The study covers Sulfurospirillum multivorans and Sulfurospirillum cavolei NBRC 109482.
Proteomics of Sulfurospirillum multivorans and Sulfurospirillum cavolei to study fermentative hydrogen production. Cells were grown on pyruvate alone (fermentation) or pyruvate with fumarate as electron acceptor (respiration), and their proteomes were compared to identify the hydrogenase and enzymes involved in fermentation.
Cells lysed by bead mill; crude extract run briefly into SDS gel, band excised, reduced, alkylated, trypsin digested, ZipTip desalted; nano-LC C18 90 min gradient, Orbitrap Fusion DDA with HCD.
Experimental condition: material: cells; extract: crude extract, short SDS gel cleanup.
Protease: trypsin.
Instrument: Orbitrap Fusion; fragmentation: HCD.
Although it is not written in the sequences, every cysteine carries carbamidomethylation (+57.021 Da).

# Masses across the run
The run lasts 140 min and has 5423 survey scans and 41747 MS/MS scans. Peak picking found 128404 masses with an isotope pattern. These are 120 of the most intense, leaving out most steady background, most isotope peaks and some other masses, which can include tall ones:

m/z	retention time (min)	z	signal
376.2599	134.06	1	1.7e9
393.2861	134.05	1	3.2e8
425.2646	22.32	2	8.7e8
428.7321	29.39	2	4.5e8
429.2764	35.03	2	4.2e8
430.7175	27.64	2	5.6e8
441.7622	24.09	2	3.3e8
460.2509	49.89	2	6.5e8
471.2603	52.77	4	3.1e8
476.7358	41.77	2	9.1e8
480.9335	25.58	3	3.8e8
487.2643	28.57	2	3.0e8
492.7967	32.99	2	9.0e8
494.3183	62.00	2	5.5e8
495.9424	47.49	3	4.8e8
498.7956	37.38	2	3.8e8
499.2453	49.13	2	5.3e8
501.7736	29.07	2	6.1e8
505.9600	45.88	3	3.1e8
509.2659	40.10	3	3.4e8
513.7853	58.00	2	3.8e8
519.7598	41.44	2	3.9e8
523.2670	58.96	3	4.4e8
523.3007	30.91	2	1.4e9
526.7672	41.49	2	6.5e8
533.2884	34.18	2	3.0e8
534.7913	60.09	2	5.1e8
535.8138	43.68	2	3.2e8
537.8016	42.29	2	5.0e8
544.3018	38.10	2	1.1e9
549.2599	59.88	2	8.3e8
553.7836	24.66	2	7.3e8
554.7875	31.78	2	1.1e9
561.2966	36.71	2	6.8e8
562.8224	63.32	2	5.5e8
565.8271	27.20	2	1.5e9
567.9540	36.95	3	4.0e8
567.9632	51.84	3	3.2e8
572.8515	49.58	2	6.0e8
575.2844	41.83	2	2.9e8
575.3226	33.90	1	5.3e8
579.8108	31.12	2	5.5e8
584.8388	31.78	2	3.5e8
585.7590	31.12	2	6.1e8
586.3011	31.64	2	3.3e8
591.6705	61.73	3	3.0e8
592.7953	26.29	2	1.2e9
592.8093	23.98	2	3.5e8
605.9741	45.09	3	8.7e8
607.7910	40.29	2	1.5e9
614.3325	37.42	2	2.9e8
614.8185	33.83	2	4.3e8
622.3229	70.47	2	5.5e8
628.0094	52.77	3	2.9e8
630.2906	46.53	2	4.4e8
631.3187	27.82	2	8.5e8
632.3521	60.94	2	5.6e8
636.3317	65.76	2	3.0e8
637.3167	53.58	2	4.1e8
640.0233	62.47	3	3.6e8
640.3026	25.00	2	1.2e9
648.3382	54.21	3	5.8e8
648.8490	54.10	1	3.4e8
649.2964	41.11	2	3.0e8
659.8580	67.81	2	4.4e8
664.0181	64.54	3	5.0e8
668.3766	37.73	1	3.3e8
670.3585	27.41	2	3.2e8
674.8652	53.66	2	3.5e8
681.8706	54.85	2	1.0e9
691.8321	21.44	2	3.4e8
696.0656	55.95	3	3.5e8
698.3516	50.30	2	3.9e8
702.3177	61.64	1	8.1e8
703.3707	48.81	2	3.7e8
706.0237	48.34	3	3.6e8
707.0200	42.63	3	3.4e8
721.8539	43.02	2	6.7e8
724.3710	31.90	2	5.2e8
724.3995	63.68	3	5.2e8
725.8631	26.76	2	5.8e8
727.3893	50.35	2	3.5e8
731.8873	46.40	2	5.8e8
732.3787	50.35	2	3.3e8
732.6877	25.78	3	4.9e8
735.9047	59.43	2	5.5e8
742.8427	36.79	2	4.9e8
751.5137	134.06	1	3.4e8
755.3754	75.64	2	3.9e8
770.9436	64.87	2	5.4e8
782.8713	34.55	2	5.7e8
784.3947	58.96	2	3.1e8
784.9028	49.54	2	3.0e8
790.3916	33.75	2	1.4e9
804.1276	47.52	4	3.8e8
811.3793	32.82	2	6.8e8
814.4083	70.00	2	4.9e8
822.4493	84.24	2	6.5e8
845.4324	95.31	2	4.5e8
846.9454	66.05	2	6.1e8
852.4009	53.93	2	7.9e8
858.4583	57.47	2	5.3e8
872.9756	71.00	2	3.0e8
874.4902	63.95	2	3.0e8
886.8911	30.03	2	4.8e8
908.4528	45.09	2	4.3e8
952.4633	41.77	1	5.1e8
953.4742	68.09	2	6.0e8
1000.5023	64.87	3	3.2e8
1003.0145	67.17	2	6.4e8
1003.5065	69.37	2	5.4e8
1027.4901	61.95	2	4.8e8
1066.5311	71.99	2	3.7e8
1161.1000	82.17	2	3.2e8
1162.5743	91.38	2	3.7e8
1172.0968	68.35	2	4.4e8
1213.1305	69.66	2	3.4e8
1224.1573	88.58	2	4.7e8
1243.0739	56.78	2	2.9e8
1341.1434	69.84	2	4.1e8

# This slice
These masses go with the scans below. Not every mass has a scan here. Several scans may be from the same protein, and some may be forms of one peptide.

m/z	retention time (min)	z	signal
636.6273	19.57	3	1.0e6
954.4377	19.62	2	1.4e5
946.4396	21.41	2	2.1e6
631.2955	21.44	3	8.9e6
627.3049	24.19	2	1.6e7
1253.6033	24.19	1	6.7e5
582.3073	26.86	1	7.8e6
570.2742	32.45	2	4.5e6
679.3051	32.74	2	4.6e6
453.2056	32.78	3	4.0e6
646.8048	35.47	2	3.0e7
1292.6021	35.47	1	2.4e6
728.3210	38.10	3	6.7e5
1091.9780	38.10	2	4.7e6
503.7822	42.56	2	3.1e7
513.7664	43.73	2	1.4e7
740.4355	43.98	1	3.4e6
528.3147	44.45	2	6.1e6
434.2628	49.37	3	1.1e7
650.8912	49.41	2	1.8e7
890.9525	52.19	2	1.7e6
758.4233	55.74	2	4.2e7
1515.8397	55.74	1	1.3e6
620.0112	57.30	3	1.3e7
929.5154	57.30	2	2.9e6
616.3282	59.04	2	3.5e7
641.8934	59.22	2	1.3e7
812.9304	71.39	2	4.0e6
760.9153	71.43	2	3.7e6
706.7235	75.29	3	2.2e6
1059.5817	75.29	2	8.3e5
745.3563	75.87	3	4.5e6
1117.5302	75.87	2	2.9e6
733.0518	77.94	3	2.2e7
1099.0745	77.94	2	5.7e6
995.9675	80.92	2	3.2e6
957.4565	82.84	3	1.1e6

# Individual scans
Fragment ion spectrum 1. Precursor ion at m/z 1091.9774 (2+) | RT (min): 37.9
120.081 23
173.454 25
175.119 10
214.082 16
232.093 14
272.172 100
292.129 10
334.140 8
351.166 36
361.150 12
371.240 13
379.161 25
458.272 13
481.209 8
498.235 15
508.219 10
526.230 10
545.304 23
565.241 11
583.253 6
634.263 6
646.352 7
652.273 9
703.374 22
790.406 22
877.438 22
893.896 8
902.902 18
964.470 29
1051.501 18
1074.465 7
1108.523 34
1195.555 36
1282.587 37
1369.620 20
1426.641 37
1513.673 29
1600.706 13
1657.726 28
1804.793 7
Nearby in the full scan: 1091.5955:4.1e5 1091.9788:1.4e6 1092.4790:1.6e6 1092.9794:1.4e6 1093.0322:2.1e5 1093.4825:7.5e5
Best match: SSGFFGSSGSSSGSSSSGTSSVPR
Confidence: firm
Protein: Lipoprotein (SMUL_0143, A0AA86DY89)
Fragment matches: 175.119 -> y(1), 272.172 -> y(2), 371.240 -> y(3), 458.272 -> y(4), 545.304 -> y(5), 646.352 -> y(6), 703.374 -> y(7), 790.406 -> y(8), 877.438 -> y(9), 964.470 -> y(10), 1051.501 -> y(11), 1108.523 -> y(12), 1195.555 -> y(13), 1282.587 -> y(14), 1369.620 -> y(15), 1426.641 -> y(16), 1513.673 -> y(17), 1600.706 -> y(18), 1657.726 -> y(19), 1804.793 -> y(20), 902.902 -> y(20)²⁺, 232.093 -> b(3), 379.161 -> b(4), 526.230 -> b(5), 583.253 -> b(6), 893.896 -> y(20)-H2O²⁺, 214.082 -> b(3)-H2O, 361.150 -> b(4)-H2O, 508.219 -> b(5)-H2O, 565.241 -> b(6)-H2O, 652.273 -> b(7)-H2O, 351.166 -> a(4), 498.235 -> a(5), 292.129 -> SGF internal, 120.081 -> F immonium

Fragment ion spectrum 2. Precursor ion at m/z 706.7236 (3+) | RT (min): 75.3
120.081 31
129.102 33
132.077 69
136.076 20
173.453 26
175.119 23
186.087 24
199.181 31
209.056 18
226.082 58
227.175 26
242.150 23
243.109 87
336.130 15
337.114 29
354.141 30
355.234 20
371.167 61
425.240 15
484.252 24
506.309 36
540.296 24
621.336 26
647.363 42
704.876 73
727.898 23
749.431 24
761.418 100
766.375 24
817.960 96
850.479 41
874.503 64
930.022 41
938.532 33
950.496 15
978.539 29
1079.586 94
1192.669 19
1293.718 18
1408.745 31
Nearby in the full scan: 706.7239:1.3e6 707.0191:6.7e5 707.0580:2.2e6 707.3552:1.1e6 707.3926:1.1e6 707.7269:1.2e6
Best match: NQQLLIDTITQTKDFLAR
Confidence: firm
Protein: Outer membrane protein assembly factor BamD (bamD, A0AA86AKP5)
Fragment matches: 175.119 -> y(1), 506.309 -> y(4), 621.336 -> y(5), 749.431 -> y(6), 850.479 -> y(7), 978.539 -> y(8), 1079.586 -> y(9), 540.296 -> y(9)²⁺, 1192.669 -> y(10), 1293.718 -> y(11), 647.363 -> y(11)²⁺, 1408.745 -> y(12), 704.876 -> y(12)²⁺, 761.418 -> y(13)²⁺, 817.960 -> y(14)²⁺, 874.503 -> y(15)²⁺, 938.532 -> y(16)²⁺, 243.109 -> b(2), 371.167 -> b(3), 484.252 -> b(4), 930.022 -> y(16)-NH3²⁺, 226.082 -> b(2)-NH3, 354.141 -> b(3)-NH3, 199.181 -> LL-CO internal, 227.175 -> LL internal, 242.150 -> QL internal, 355.234 -> QLL internal, 120.081 -> F immonium

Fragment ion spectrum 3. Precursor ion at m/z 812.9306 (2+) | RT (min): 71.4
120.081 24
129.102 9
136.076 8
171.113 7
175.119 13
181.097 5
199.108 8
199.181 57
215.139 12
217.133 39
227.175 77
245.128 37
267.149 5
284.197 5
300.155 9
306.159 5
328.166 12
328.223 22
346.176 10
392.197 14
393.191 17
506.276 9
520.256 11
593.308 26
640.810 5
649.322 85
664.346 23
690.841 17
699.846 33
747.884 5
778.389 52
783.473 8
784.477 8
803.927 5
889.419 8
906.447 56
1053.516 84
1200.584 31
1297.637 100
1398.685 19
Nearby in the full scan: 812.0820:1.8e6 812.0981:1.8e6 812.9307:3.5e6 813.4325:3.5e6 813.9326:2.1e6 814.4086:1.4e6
Best match: ILTPFFQNASLSMR
Confidence: firm
Protein: DOPA dioxygenase (SMUL_2589, A0AA86E0K1)
Fragment matches: 175.119 -> y(1), 306.159 -> y(2), 393.191 -> y(3), 506.276 -> y(4), 593.308 -> y(5), 664.346 -> y(6), 778.389 -> y(7), 906.447 -> y(8), 1053.516 -> y(9), 1200.584 -> y(10), 1297.637 -> y(11), 649.322 -> y(11)²⁺, 1398.685 -> y(12), 699.846 -> y(12)²⁺, 227.175 -> b(2), 328.223 -> b(3), 889.419 -> y(8)-NH3, 640.810 -> y(11)-NH3²⁺, 690.841 -> y(12)-H2O²⁺, 199.181 -> a(2), 803.927 -> precursor-H2O²⁺, 171.113 -> TP-CO internal, 181.097 -> TP-H2O internal, 199.108 -> TP internal, 215.139 -> LT internal, 217.133 -> PF-CO internal, 245.128 -> PF internal, 328.166 -> TPF-H2O internal, 346.176 -> TPF internal, 392.197 -> PFF internal, 520.256 -> PFFQ internal, 120.081 -> F immonium

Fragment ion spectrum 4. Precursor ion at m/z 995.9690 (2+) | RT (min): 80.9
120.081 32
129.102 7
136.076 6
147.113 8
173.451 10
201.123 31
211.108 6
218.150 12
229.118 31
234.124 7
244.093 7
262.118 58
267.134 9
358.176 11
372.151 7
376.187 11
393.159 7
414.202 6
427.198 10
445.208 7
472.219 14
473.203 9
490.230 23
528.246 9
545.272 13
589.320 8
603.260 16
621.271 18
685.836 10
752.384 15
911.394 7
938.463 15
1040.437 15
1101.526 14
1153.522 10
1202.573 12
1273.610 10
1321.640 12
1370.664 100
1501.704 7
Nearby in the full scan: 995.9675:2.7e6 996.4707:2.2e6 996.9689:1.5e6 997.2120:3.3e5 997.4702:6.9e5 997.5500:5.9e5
Best match: EVFNMPATYWYEEIAK
Confidence: firm
Protein: Outer membrane protein assembly factor BamD (bamD, A0AA86AKP5)
Fragment matches: 147.113 -> y(1), 218.150 -> y(2), 589.320 -> y(5), 752.384 -> y(6), 938.463 -> y(7), 1101.526 -> y(8), 1202.573 -> y(9), 1273.610 -> y(10), 1370.664 -> y(11), 685.836 -> y(11)²⁺, 1501.704 -> y(12), 229.118 -> b(2), 376.187 -> b(3), 490.230 -> b(4), 621.271 -> b(5), 129.102 -> y(1)-H2O, 211.108 -> b(2)-H2O, 358.176 -> b(3)-H2O, 472.219 -> b(4)-H2O, 473.203 -> b(4)-NH3, 603.260 -> b(5)-H2O, 201.123 -> a(2), 234.124 -> FN-CO internal, 262.118 -> FN internal, 393.159 -> FNM internal, 120.081 -> F immonium, 136.076 -> Y immonium

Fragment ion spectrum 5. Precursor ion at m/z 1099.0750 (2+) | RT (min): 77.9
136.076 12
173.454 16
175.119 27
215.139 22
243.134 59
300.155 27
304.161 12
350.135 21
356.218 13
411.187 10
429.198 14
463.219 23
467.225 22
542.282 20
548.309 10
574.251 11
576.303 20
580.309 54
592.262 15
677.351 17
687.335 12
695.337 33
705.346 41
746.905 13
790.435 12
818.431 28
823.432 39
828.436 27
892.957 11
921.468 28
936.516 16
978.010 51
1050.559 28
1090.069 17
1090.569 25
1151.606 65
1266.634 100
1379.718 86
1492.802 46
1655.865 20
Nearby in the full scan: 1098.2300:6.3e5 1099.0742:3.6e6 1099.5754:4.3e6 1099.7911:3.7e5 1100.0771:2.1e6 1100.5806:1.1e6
Best match: LELGEYLLDTNIKDLYER
Confidence: firm
Protein: Outer membrane protein assembly factor BamD (bamD, A0AA86AKP5)
Fragment matches: 175.119 -> y(1), 304.161 -> y(2), 467.225 -> y(3), 580.309 -> y(4), 695.337 -> y(5), 823.432 -> y(6), 936.516 -> y(7), 1050.559 -> y(8), 1151.606 -> y(9), 576.303 -> y(9)²⁺, 1266.634 -> y(10), 1379.718 -> y(11), 1492.802 -> y(12), 746.905 -> y(12)²⁺, 1655.865 -> y(13), 828.436 -> y(13)²⁺, 892.957 -> y(14)²⁺, 921.468 -> y(15)²⁺, 978.010 -> y(16)²⁺, 243.134 -> b(2), 356.218 -> b(3), 542.282 -> b(5), 705.346 -> b(6), 818.431 -> b(7), 687.335 -> b(6)-H2O, 215.139 -> a(2), 677.351 -> a(6), 790.435 -> a(7), 1090.069 -> precursor-H2O²⁺, 1090.569 -> precursor-NH3²⁺, 300.155 -> ELG internal, 350.135 -> GEY internal, 429.198 -> ELGE internal, 463.219 -> LGEY internal, 136.076 -> Y immonium

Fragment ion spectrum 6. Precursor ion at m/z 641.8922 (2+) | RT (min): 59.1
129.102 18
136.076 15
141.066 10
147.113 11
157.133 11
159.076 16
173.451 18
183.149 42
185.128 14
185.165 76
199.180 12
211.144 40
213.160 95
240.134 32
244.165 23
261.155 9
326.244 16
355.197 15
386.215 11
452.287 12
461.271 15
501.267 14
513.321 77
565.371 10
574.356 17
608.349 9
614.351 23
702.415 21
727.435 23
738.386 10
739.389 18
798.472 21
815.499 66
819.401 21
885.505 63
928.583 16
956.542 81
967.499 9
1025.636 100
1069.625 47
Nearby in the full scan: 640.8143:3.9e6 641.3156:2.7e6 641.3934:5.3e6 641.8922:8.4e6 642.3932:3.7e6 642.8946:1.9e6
Best match: ASVPIIQLSLNK
Confidence: firm
Protein: DOPA dioxygenase (SMUL_2589, A0AA86E0K1)
Fragment matches: 147.113 -> y(1), 261.155 -> y(2), 461.271 -> y(4), 574.356 -> y(5), 702.415 -> y(6), 815.499 -> y(7), 928.583 -> y(8), 1025.636 -> y(9), 513.321 -> y(9)²⁺, 159.076 -> b(2), 355.197 -> b(4), 129.102 -> y(1)-H2O, 798.472 -> y(7)-NH3, 141.066 -> b(2)-H2O, 240.134 -> b(3)-H2O, 452.287 -> PIIQ internal, 565.371 -> PIIQL internal

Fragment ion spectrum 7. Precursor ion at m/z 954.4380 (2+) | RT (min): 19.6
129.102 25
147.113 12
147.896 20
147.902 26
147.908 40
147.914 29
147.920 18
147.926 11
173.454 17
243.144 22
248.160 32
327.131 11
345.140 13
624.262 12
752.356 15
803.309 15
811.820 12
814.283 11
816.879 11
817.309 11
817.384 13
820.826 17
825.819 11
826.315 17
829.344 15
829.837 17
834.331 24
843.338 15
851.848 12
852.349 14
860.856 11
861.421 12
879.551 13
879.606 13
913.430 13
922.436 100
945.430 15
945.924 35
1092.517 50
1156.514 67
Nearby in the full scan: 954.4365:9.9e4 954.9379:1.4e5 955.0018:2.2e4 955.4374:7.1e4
Best match: STSSFNKPM(ox)STSGSSSATK
Confidence: good
Protein: Lipoprotein (SMUL_0143, A0AA86DY89)
Fragment matches: 147.113 -> y(1), 248.160 -> y(2), 1156.514 -> y(12), 816.879 -> y(16)²⁺, 624.262 -> b(6), 752.356 -> b(7), 129.102 -> y(1)-H2O, 1092.517 -> y(12)-CH4SO, 345.140 -> b(4)-H2O, 922.436 -> precursor-CH4SO²⁺, 945.430 -> precursor-H2O²⁺, 945.924 -> precursor-NH3²⁺, 817.384 -> y(16)²⁺ 13C

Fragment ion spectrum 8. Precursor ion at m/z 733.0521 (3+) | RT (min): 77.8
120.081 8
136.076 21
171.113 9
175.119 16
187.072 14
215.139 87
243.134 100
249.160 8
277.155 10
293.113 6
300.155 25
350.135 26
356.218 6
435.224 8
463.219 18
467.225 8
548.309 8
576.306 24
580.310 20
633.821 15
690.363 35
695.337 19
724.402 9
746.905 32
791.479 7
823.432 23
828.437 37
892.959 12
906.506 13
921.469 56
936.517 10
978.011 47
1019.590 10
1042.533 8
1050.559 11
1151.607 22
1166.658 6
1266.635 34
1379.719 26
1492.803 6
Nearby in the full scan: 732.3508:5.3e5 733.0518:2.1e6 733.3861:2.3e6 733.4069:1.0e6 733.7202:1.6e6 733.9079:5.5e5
The same neutral mass as scan 5, in a different charge state and at about the same time. The peaks in common include that scan's y(10), y(11), y(12), y(12)²⁺, y(13)²⁺, y(14)²⁺, y(15)²⁺ and y(16)²⁺.
Best match: LELGEYLLDTNIKDLYER
Confidence: firm
Protein: Outer membrane protein assembly factor BamD (bamD, A0AA86AKP5)
Fragment matches: 175.119 -> y(1), 467.225 -> y(3), 580.310 -> y(4), 695.337 -> y(5), 823.432 -> y(6), 936.517 -> y(7), 1050.559 -> y(8), 1151.607 -> y(9), 576.306 -> y(9)²⁺, 1266.635 -> y(10), 633.821 -> y(10)²⁺, 1379.719 -> y(11), 690.363 -> y(11)²⁺, 1492.803 -> y(12), 746.905 -> y(12)²⁺, 828.437 -> y(13)²⁺, 892.959 -> y(14)²⁺, 921.469 -> y(15)²⁺, 978.011 -> y(16)²⁺, 1042.533 -> y(17)²⁺, 243.134 -> b(2), 356.218 -> b(3), 215.139 -> a(2), 171.113 -> LG internal, 187.072 -> GE internal, 249.160 -> YL-CO internal, 277.155 -> YL internal, 293.113 -> EY internal, 300.155 -> ELG internal, 350.135 -> GEY internal, 463.219 -> LGEY internal, 136.076 -> Y immonium

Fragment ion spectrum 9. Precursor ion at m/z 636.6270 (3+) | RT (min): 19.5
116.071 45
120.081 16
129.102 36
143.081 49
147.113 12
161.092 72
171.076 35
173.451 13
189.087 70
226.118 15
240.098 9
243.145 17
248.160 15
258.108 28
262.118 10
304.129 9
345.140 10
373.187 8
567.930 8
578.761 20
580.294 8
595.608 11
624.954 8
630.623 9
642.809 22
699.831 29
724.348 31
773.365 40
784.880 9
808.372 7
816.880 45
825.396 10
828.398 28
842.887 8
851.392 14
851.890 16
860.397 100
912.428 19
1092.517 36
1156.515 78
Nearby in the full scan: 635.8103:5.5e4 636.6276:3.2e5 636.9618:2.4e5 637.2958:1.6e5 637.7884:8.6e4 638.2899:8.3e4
The same neutral mass as scan 7, at another charge and at about the same time. The peaks in common include that scan's y(1), y(2), y(12) and y(16)²⁺.
Best match: STSSFNKPM(ox)STSGSSSATK
Confidence: firm
Protein: Lipoprotein (SMUL_0143, A0AA86DY89)
Fragment matches: 147.113 -> y(1), 248.160 -> y(2), 580.294 -> y(6), 724.348 -> y(8), 825.396 -> y(9), 912.428 -> y(10), 1156.515 -> y(12), 578.761 -> y(12)²⁺, 642.809 -> y(13)²⁺, 699.831 -> y(14)²⁺, 773.365 -> y(15)²⁺, 816.880 -> y(16)²⁺, 860.397 -> y(17)²⁺, 189.087 -> b(2), 129.102 -> y(1)-H2O, 116.071 -> y(2)-NH3²⁺, 808.372 -> y(9)-NH3, 1092.517 -> y(12)-CH4SO, 784.880 -> y(16)-CH4SO²⁺, 828.398 -> y(17)-CH4SO²⁺, 851.392 -> y(17)-H2O²⁺, 851.890 -> y(17)-NH3²⁺, 171.076 -> b(2)-H2O, 258.108 -> b(3)-H2O, 345.140 -> b(4)-H2O, 161.092 -> a(2), 630.623 -> precursor-H2O³⁺, 243.145 -> NK internal, 262.118 -> FN internal, 120.081 -> F immonium

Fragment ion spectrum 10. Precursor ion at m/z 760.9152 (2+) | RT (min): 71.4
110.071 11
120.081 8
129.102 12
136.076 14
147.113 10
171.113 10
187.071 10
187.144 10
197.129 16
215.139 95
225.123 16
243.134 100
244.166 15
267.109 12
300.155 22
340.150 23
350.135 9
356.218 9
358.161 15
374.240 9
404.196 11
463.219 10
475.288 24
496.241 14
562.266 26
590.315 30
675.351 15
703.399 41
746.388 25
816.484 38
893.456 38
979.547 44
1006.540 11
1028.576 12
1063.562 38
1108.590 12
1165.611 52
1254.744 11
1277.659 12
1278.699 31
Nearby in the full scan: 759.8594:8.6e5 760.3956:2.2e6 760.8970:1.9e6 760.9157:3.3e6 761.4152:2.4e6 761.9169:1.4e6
Against scan 8, the neutral mass is about 676.32 Da lighter. Shared peaks include that scan's b(2) and b(3). Shifted by that mass: that scan's y(6) to 147.113 (y(1) here), y(8) to 374.240 (y(3) here), y(9) to 475.288 (y(4) here), y(10) to 590.315 (y(5) here), y(11) to 703.399 (y(6) here).
Best match: LELGEYLLDTNIK
Confidence: firm
Protein: Outer membrane protein assembly factor BamD (bamD, A0AA86AKP5)
Fragment matches: 147.113 -> y(1), 374.240 -> y(3), 475.288 -> y(4), 590.315 -> y(5), 703.399 -> y(6), 816.484 -> y(7), 979.547 -> y(8), 1108.590 -> y(9), 1165.611 -> y(10), 1278.699 -> y(11), 243.134 -> b(2), 356.218 -> b(3), 129.102 -> y(1)-H2O, 225.123 -> b(2)-H2O, 215.139 -> a(2), 171.113 -> LG internal, 187.071 -> GE internal, 300.155 -> ELG internal, 350.135 -> GEY internal, 463.219 -> LGEY internal, 136.076 -> Y immonium
Likely interfering peptide: EIDVGLFALGTCPK (2+), giving 244.166 -> y(2), 358.161 -> b(3), 404.196 -> y(3), 562.266 -> y(5), 675.351 -> y(6), 746.388 -> y(7), 893.456 -> y(8), 1006.540 -> y(9), 1063.562 -> y(10), 1277.659 -> y(12)

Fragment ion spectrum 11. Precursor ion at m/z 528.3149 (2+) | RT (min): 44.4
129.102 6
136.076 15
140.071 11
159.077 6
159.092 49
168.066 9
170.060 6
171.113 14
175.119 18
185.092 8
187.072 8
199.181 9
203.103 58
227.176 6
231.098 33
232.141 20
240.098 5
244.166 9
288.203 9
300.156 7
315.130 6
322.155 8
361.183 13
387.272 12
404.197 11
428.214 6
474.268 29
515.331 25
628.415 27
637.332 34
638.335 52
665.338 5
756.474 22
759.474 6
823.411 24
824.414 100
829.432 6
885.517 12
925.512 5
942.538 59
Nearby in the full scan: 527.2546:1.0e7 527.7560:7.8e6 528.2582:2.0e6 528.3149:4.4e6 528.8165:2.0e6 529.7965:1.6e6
Best match: IGEQLQVLR
Confidence: firm
Protein: DOPA dioxygenase (SMUL_2589, A0AA86E0K1)
Fragment matches: 175.119 -> y(1), 288.203 -> y(2), 387.272 -> y(3), 515.331 -> y(4), 628.415 -> y(5), 756.474 -> y(6), 885.517 -> y(7), 942.538 -> y(8), 171.113 -> b(2), 300.156 -> b(3), 428.214 -> b(4), 925.512 -> y(8)-NH3, 315.130 -> GEQ internal
Likely interfering peptide: TEWYLEGR (2+), giving 231.098 -> b(2), 232.141 -> y(2), 361.183 -> y(3), 474.268 -> y(4), 637.332 -> y(5), 823.411 -> y(6)

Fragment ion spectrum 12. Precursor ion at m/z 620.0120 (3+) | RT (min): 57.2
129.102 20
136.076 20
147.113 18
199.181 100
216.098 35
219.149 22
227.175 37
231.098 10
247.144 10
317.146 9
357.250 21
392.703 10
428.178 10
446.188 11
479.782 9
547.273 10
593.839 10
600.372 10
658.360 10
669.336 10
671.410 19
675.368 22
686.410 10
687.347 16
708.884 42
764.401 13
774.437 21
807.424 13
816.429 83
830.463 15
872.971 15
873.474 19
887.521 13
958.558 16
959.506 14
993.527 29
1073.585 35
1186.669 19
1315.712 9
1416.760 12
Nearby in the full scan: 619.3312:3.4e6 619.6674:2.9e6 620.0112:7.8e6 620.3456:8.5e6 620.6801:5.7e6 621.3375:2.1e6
Best match: ILSQTEIDALVKEEAAK
Confidence: firm
Protein: Lipoprotein (SMUL_0143, A0AA86DY89)
Fragment matches: 147.113 -> y(1), 547.273 -> y(5), 675.368 -> y(6), 774.437 -> y(7), 887.521 -> y(8), 958.558 -> y(9), 479.782 -> y(9)²⁺, 1073.585 -> y(10), 1186.669 -> y(11), 593.839 -> y(11)²⁺, 1315.712 -> y(12), 658.360 -> y(12)²⁺, 1416.760 -> y(13), 708.884 -> y(13)²⁺, 816.429 -> y(15)²⁺, 872.971 -> y(16)²⁺, 227.175 -> b(2), 129.102 -> y(1)-H2O, 764.401 -> y(14)-NH3²⁺, 807.424 -> y(15)-H2O²⁺, 199.181 -> a(2), 216.098 -> SQ internal, 231.098 -> TE internal, 317.146 -> SQT internal, 446.188 -> SQTE internal, 873.474 -> y(16)²⁺ 13C

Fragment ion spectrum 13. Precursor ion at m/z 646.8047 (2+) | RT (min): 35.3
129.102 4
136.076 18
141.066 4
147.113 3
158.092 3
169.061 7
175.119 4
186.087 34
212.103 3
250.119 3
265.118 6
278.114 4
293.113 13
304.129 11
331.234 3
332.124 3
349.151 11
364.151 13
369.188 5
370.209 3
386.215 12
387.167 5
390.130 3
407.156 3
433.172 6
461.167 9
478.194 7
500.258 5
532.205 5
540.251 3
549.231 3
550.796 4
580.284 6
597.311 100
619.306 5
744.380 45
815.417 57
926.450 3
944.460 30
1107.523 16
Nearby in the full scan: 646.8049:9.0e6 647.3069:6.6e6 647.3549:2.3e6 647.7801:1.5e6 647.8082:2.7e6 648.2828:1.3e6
Best match: ANYEAFPNPNR
Confidence: firm
Protein: Outer membrane protein assembly factor BamD (bamD, A0AA86AKP5)
Fragment matches: 175.119 -> y(1), 386.215 -> y(3), 500.258 -> y(4), 597.311 -> y(5), 744.380 -> y(6), 815.417 -> y(7), 944.460 -> y(8), 1107.523 -> y(9), 186.087 -> b(2), 349.151 -> b(3), 478.194 -> b(4), 549.231 -> b(5), 369.188 -> y(3)-NH3, 580.284 -> y(5)-NH3, 926.450 -> y(8)-H2O, 169.061 -> b(2)-NH3, 332.124 -> b(3)-NH3, 461.167 -> b(4)-NH3, 532.205 -> b(5)-NH3, 158.092 -> a(2), 212.103 -> PN internal, 250.119 -> NY-CO internal, 265.118 -> YE-CO internal, 278.114 -> NY internal, 293.113 -> YE internal, 364.151 -> YEA internal, 407.156 -> NYE internal, 136.076 -> Y immonium

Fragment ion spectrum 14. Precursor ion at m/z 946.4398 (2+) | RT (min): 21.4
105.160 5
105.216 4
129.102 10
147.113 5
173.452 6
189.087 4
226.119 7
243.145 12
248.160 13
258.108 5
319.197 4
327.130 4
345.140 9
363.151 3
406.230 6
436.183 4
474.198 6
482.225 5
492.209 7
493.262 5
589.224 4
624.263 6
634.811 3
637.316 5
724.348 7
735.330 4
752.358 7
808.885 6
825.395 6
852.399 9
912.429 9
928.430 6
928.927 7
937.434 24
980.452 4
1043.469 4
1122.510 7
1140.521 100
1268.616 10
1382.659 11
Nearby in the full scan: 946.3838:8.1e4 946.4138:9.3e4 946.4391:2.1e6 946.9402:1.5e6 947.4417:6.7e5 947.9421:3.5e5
Against scan 9, the neutral mass is about 15.99 Da lighter. Recurring here: scan 9's b(2), y(1), y(2), y(8), y(9) and y(10). Shifted by that mass, divided by the ion's charge: scan 9's y(12) to 1140.521, y(13)²⁺ to 634.811, y(16)²⁺ to 808.885, y(17)²⁺ to 852.399.
Best match: STSSFNKPMSTSGSSSATK
Confidence: firm
Protein: Lipoprotein (SMUL_0143, A0AA86DY89)
Fragment matches: 147.113 -> y(1), 248.160 -> y(2), 319.197 -> y(3), 406.230 -> y(4), 493.262 -> y(5), 637.316 -> y(7), 724.348 -> y(8), 825.395 -> y(9), 912.429 -> y(10), 1043.469 -> y(11), 1140.521 -> y(12), 1268.616 -> y(13), 634.811 -> y(13)²⁺, 1382.659 -> y(14), 808.885 -> y(16)²⁺, 852.399 -> y(17)²⁺, 189.087 -> b(2), 363.151 -> b(4), 624.263 -> b(6), 752.358 -> b(7), 980.452 -> b(9), 129.102 -> y(1)-H2O, 1122.510 -> y(12)-H2O, 258.108 -> b(3)-H2O, 345.140 -> b(4)-H2O, 492.209 -> b(5)-H2O, 735.330 -> b(7)-NH3, 937.434 -> precursor-H2O²⁺, 243.145 -> NK internal, 436.183 -> SSFN internal

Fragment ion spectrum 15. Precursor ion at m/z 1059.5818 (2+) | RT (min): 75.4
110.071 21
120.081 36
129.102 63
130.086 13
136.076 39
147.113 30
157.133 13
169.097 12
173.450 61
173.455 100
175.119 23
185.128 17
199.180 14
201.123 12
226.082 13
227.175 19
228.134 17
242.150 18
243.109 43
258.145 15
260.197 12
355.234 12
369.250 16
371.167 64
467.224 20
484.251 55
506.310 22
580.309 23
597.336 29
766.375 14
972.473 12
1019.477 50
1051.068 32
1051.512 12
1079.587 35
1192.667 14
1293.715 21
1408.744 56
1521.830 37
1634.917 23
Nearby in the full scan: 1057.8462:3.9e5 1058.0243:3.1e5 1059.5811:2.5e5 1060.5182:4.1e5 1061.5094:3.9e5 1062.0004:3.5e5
Same neutral mass as scan 2, at another charge and at about the same time. The peaks in common include scan 2's b(3), b(4), y(1), y(4), y(9), y(10), y(11) and y(12).
Best match: NQQLLIDTITQTKDFLAR
Confidence: firm
Protein: Outer membrane protein assembly factor BamD (bamD, A0AA86AKP5)
Fragment matches: 175.119 -> y(1), 506.310 -> y(4), 1079.587 -> y(9), 1192.667 -> y(10), 1293.715 -> y(11), 1408.744 -> y(12), 1521.830 -> y(13), 1634.917 -> y(14), 243.109 -> b(2), 371.167 -> b(3), 484.251 -> b(4), 597.336 -> b(5), 226.082 -> b(2)-NH3, 467.224 -> b(4)-NH3, 580.309 -> b(5)-NH3, 1051.068 -> precursor-NH3²⁺, 157.133 -> LA-CO internal, 185.128 -> LA internal, 199.180 -> LL-CO internal, 227.175 -> LL internal, 242.150 -> QL internal, 355.234 -> QLL internal, 120.081 -> F immonium

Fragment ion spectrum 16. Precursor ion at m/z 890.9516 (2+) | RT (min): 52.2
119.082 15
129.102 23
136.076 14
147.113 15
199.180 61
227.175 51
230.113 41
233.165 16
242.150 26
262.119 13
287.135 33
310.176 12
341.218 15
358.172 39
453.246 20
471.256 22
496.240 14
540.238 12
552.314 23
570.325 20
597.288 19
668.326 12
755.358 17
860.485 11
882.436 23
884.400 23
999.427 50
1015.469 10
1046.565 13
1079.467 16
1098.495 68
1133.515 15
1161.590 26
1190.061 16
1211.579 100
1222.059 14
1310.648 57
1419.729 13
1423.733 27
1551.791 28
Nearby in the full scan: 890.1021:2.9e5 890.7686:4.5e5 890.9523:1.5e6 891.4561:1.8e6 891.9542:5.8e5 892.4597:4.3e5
Best match: TQGALVIVDESATGEYK
Confidence: firm
Protein: Lipoprotein (SMUL_0143, A0AA86DY89)
Fragment matches: 147.113 -> y(1), 310.176 -> y(2), 496.240 -> y(4), 597.288 -> y(5), 668.326 -> y(6), 755.358 -> y(7), 884.400 -> y(8), 999.427 -> y(9), 1098.495 -> y(10), 1211.579 -> y(11), 1310.648 -> y(12), 1423.733 -> y(13), 1551.791 -> y(15), 230.113 -> b(2), 287.135 -> b(3), 358.172 -> b(4), 471.256 -> b(5), 570.325 -> b(6), 129.102 -> y(1)-H2O, 453.246 -> b(5)-H2O, 552.314 -> b(6)-H2O, 882.436 -> precursor-NH3²⁺, 242.150 -> GAL internal, 341.218 -> GALV internal, 136.076 -> Y immonium

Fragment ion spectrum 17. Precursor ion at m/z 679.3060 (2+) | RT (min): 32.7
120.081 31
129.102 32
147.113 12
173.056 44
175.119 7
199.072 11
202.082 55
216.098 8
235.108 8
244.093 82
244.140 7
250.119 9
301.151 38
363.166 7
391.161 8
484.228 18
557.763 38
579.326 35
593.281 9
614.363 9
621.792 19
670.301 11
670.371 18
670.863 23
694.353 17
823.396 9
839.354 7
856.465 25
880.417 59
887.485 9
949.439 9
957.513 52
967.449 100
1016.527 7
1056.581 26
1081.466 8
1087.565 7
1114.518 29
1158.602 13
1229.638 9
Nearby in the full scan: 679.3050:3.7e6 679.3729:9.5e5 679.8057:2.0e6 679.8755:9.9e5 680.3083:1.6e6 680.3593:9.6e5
Best match: DGAFSGEDFREK
Confidence: firm
Protein: DUF4325 domain-containing protein (SMUL_1738, A0AA86DYB1)
Fragment matches: 147.113 -> y(1), 579.326 -> y(4), 694.353 -> y(5), 823.396 -> y(6), 880.417 -> y(7), 967.449 -> y(8), 484.228 -> y(8)²⁺, 1114.518 -> y(9), 557.763 -> y(9)²⁺, 593.281 -> y(10)²⁺, 621.792 -> y(11)²⁺, 173.056 -> b(2), 244.093 -> b(3), 391.161 -> b(4), 129.102 -> y(1)-H2O, 949.439 -> y(8)-H2O, 216.098 -> a(3), 363.166 -> a(4), 670.301 -> precursor-H2O²⁺, 235.108 -> FS internal, 120.081 -> F immonium

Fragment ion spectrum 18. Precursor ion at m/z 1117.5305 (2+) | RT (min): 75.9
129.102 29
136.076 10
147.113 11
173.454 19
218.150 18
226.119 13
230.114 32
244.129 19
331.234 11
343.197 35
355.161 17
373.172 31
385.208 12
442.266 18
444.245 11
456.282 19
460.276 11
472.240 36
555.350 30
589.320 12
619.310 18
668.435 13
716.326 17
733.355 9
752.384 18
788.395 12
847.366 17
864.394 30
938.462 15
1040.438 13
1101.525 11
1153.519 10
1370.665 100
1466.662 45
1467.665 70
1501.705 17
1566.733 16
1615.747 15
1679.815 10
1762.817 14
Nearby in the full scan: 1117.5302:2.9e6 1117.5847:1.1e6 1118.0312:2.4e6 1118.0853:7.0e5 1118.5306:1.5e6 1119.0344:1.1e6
Compared with scan 4, the neutral mass is about 243.12 Da heavier. Recurring here: scan 4's y(1), y(2), y(5), y(6), y(7), y(8), y(11) and y(12). Shifted by that mass: scan 4's b(2) to 472.240 (b(4) here), b(3) to 619.310 (b(5) here), b(4) to 733.355 (b(6) here), b(5) to 864.394 (b(7) here).
Best match: DKEVFNMPATYWYEEIAK
Confidence: firm
Protein: Outer membrane protein assembly factor BamD (bamD, A0AA86AKP5)
Fragment matches: 147.113 -> y(1), 218.150 -> y(2), 331.234 -> y(3), 460.276 -> y(4), 589.320 -> y(5), 752.384 -> y(6), 938.462 -> y(7), 1101.525 -> y(8), 1370.665 -> y(11), 1501.705 -> y(12), 1615.747 -> y(13), 1762.817 -> y(14), 244.129 -> b(2), 373.172 -> b(3), 472.240 -> b(4), 619.310 -> b(5), 733.355 -> b(6), 864.394 -> b(7), 129.102 -> y(1)-H2O, 442.266 -> y(4)-H2O, 226.119 -> b(2)-H2O, 355.161 -> b(3)-H2O, 716.326 -> b(6)-NH3, 847.366 -> b(7)-NH3, 444.245 -> a(4), 136.076 -> Y immonium

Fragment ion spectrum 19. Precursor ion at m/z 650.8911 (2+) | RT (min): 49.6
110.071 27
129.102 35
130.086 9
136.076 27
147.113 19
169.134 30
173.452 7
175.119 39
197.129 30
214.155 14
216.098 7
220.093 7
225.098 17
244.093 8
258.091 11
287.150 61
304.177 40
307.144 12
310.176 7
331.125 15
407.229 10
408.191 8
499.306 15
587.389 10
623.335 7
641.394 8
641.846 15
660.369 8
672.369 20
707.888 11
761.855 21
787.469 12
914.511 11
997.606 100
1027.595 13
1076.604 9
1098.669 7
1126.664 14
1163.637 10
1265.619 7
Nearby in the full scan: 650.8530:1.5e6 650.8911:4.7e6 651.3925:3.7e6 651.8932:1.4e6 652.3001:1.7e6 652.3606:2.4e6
Best match: FRPLAETVLVR
Confidence: firm
Protein: Outer membrane protein assembly factor BamD (bamD, A0AA86AKP5)
Fragment matches: 175.119 -> y(1), 587.389 -> y(5), 787.469 -> y(7), 997.606 -> y(9), 499.306 -> y(9)²⁺, 304.177 -> b(2), 914.511 -> b(8), 1027.595 -> b(9), 1126.664 -> b(10), 287.150 -> b(2)-NH3, 1098.669 -> a(10)

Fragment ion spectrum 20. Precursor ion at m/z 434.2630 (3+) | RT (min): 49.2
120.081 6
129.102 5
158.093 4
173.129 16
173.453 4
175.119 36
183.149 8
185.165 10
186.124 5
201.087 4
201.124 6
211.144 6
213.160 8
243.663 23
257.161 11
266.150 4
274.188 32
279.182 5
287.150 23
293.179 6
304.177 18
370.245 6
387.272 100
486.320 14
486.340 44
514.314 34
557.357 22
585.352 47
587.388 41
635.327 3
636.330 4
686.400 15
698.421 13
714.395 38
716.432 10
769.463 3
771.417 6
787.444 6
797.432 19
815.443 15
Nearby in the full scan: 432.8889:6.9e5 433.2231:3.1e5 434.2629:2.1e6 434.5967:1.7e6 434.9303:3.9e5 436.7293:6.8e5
The same neutral mass as scan 19, at another charge and at about the same time. The peaks in common include scan 19's b(2), y(1) and y(5).
Best match: FRPLAETVLVR
Confidence: firm
Protein: Outer membrane protein assembly factor BamD (bamD, A0AA86AKP5)
Fragment matches: 175.119 -> y(1), 274.188 -> y(2), 387.272 -> y(3), 486.340 -> y(4), 587.388 -> y(5), 716.432 -> y(6), 304.177 -> b(2), 514.314 -> b(4), 585.352 -> b(5), 293.179 -> b(5)²⁺, 714.395 -> b(6), 815.443 -> b(7), 158.093 -> y(1)-NH3, 257.161 -> y(2)-NH3, 370.245 -> y(3)-NH3, 698.421 -> y(6)-H2O, 769.463 -> y(7)-H2O, 287.150 -> b(2)-NH3, 797.432 -> b(7)-H2O, 486.320 -> a(4), 557.357 -> a(5), 686.400 -> a(6), 787.444 -> a(7), 173.129 -> TV-CO internal, 183.149 -> PL-CO internal, 185.165 -> VL-CO internal, 201.087 -> AE internal, 201.124 -> TV internal, 211.144 -> PL internal, 213.160 -> VL internal, 120.081 -> F immonium

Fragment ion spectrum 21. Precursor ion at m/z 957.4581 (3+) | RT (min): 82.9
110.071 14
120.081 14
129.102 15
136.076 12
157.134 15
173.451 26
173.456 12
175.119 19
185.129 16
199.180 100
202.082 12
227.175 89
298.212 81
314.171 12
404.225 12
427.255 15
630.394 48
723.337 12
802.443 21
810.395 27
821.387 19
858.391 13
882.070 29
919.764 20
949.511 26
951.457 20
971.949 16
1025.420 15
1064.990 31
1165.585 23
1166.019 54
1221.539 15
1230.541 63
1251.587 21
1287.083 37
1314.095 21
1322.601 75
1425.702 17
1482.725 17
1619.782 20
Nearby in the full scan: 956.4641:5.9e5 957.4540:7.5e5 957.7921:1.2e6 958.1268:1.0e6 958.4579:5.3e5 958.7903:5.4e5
Best match: no peptide assigned

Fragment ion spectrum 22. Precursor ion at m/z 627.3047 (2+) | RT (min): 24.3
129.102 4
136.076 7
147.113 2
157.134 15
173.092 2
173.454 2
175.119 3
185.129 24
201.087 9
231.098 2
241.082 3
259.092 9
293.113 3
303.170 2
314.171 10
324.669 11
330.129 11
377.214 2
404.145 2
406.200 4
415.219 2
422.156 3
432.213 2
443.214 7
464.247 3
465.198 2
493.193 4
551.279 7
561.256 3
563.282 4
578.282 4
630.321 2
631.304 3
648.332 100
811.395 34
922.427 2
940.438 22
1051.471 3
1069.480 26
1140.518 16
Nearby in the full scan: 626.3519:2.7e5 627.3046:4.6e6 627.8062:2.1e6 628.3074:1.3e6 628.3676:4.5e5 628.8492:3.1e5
Best match: IAEEYPSSTTR
Confidence: firm
Protein: Lipoprotein (SMUL_0143, A0AA86DY89)
Fragment matches: 175.119 -> y(1), 377.214 -> y(3), 464.247 -> y(4), 551.279 -> y(5), 648.332 -> y(6), 324.669 -> y(6)²⁺, 811.395 -> y(7), 406.200 -> y(7)²⁺, 940.438 -> y(8), 1069.480 -> y(9), 1140.518 -> y(10), 185.129 -> b(2), 314.171 -> b(3), 443.214 -> b(4), 630.321 -> y(6)-H2O, 631.304 -> y(6)-NH3, 922.427 -> y(8)-H2O, 1051.471 -> y(9)-H2O, 157.134 -> a(2), 415.219 -> a(4), 173.092 -> AE-CO internal, 201.087 -> AE internal, 231.098 -> EE-CO internal, 241.082 -> EE-H2O internal, 259.092 -> EE internal, 293.113 -> EY internal, 330.129 -> AEE internal, 404.145 -> EEY-H2O internal, 422.156 -> EEY internal, 493.193 -> AEEY internal, 136.076 -> Y immonium

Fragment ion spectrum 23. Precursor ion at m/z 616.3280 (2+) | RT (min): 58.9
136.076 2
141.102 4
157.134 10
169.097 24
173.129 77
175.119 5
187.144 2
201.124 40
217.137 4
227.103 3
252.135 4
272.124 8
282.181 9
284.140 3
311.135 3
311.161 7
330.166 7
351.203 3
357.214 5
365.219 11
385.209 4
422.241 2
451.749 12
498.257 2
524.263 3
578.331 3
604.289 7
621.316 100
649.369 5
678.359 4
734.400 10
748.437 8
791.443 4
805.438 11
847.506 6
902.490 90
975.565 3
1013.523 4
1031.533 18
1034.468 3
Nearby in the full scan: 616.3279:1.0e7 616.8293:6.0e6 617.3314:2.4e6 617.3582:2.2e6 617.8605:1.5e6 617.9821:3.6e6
Best match: SIEPAIPWYR
Confidence: firm
Protein: Outer membrane protein assembly factor BamD (bamD, A0AA86AKP5)
Fragment matches: 175.119 -> y(1), 524.263 -> y(3), 621.316 -> y(4), 734.400 -> y(5), 805.438 -> y(6), 902.490 -> y(7), 451.749 -> y(7)²⁺, 1031.533 -> y(8), 201.124 -> b(2), 330.166 -> b(3), 498.257 -> b(5), 604.289 -> y(4)-NH3, 1013.523 -> y(8)-H2O, 173.129 -> a(2), 141.102 -> PA-CO internal, 169.097 -> PA internal, 227.103 -> EP internal, 282.181 -> PAI internal, 284.140 -> PW internal, 136.076 -> Y immonium

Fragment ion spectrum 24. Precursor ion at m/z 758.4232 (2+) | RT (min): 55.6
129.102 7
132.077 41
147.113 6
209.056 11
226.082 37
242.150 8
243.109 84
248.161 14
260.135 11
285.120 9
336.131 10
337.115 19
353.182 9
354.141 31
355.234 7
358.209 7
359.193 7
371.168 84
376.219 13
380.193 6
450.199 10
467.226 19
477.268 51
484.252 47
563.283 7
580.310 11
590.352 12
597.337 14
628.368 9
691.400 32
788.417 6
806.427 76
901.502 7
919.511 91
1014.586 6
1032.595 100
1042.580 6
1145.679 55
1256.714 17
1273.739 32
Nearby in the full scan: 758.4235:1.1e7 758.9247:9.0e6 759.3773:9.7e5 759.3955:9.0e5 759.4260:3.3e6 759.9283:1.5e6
Compared with scan 2, the neutral mass is about 602.32 Da lighter. Shared peaks include scan 2's b(2), b(3) and b(4). Moved by the same mass: scan 2's y(6) to 147.113 (y(1) here), y(7) to 248.161 (y(2) here), y(8) to 376.219 (y(3) here), y(9) to 477.268 (y(4) here), y(10) to 590.352 (y(5) here).
Best match: NQQLLIDTITQTK
Confidence: firm
Protein: Outer membrane protein assembly factor BamD (bamD, A0AA86AKP5)
Fragment matches: 147.113 -> y(1), 248.161 -> y(2), 376.219 -> y(3), 477.268 -> y(4), 590.352 -> y(5), 691.400 -> y(6), 806.427 -> y(7), 919.511 -> y(8), 1032.595 -> y(9), 1145.679 -> y(10), 1273.739 -> y(11), 243.109 -> b(2), 371.168 -> b(3), 484.252 -> b(4), 597.337 -> b(5), 129.102 -> y(1)-H2O, 358.209 -> y(3)-H2O, 359.193 -> y(3)-NH3, 788.417 -> y(7)-H2O, 901.502 -> y(8)-H2O, 1014.586 -> y(9)-H2O, 1256.714 -> y(11)-NH3, 628.368 -> y(11)-H2O²⁺, 226.082 -> b(2)-NH3, 354.141 -> b(3)-NH3, 467.226 -> b(4)-NH3, 580.310 -> b(5)-NH3, 242.150 -> QL internal, 355.234 -> QLL internal

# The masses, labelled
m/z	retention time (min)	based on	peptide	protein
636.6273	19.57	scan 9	STSSFNKPM(ox)STSGSSSATK	Lipoprotein (A0AA86DY89)
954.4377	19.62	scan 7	STSSFNKPM(ox)STSGSSSATK	Lipoprotein (A0AA86DY89)
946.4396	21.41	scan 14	STSSFNKPMSTSGSSSATK	Lipoprotein (A0AA86DY89)
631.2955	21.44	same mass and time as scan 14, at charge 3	STSSFNKPMSTSGSSSATK	Lipoprotein (A0AA86DY89)
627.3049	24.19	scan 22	IAEEYPSSTTR	Lipoprotein (A0AA86DY89)
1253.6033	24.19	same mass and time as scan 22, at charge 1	IAEEYPSSTTR	Lipoprotein (A0AA86DY89)
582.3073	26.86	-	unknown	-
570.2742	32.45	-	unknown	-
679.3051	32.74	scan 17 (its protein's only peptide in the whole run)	DGAFSGEDFREK	DUF4325 domain-containing protein (A0AA86DYB1) (rests on one peptide)
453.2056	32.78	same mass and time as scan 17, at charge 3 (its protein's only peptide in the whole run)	DGAFSGEDFREK	DUF4325 domain-containing protein (A0AA86DYB1) (rests on one peptide)
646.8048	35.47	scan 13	ANYEAFPNPNR	bamD
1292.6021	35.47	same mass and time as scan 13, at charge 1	ANYEAFPNPNR	bamD
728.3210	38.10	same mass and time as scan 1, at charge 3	SSGFFGSSGSSSGSSSSGTSSVPR	Lipoprotein (A0AA86DY89)
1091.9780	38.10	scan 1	SSGFFGSSGSSSGSSSSGTSSVPR	Lipoprotein (A0AA86DY89)
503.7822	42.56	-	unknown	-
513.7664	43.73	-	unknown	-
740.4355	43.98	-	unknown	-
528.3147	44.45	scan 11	IGEQLQVLR	DOPA dioxygenase (A0AA86E0K1)
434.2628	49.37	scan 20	FRPLAETVLVR	bamD
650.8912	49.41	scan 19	FRPLAETVLVR	bamD
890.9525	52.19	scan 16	TQGALVIVDESATGEYK	Lipoprotein (A0AA86DY89)
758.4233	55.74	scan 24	NQQLLIDTITQTK	bamD
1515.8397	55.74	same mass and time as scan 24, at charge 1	NQQLLIDTITQTK	bamD
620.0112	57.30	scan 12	ILSQTEIDALVKEEAAK	Lipoprotein (A0AA86DY89)
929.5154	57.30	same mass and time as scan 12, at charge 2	ILSQTEIDALVKEEAAK	Lipoprotein (A0AA86DY89)
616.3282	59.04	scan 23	SIEPAIPWYR	bamD
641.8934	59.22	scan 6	ASVPIIQLSLNK	DOPA dioxygenase (A0AA86E0K1)
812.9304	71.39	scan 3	ILTPFFQNASLSMR	DOPA dioxygenase (A0AA86E0K1)
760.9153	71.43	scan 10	LELGEYLLDTNIK	bamD
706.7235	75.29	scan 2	NQQLLIDTITQTKDFLAR	bamD
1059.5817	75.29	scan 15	NQQLLIDTITQTKDFLAR	bamD
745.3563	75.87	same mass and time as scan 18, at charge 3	DKEVFNMPATYWYEEIAK	bamD
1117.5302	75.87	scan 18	DKEVFNMPATYWYEEIAK	bamD
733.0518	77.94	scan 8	LELGEYLLDTNIKDLYER	bamD
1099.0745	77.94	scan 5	LELGEYLLDTNIKDLYER	bamD
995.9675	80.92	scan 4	EVFNMPATYWYEEIAK	bamD
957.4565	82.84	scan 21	unknown	-

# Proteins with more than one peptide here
- Scans 1, 7, 9, 12, 14, 16 and 22: 5 peptides of Lipoprotein (SMUL_0143, A0AA86DY89). These scans cover residues 43-70, 82-98 and 162-204 of its 208 residues.
- Scans 2, 4, 5, 8, 10, 13, 15, 18, 19, 20, 23 and 24: 9 peptides of Outer membrane protein assembly factor BamD (bamD, A0AA86AKP5). These scans cover residues 23-40, 114-142, 148-176 and 200-209 of its 215 residues.
- Scans 3, 6 and 11: 3 peptides of DOPA dioxygenase (SMUL_2589, A0AA86E0K1). These scans cover residues 121-132, 142-150 and 239-252 of its 257 residues.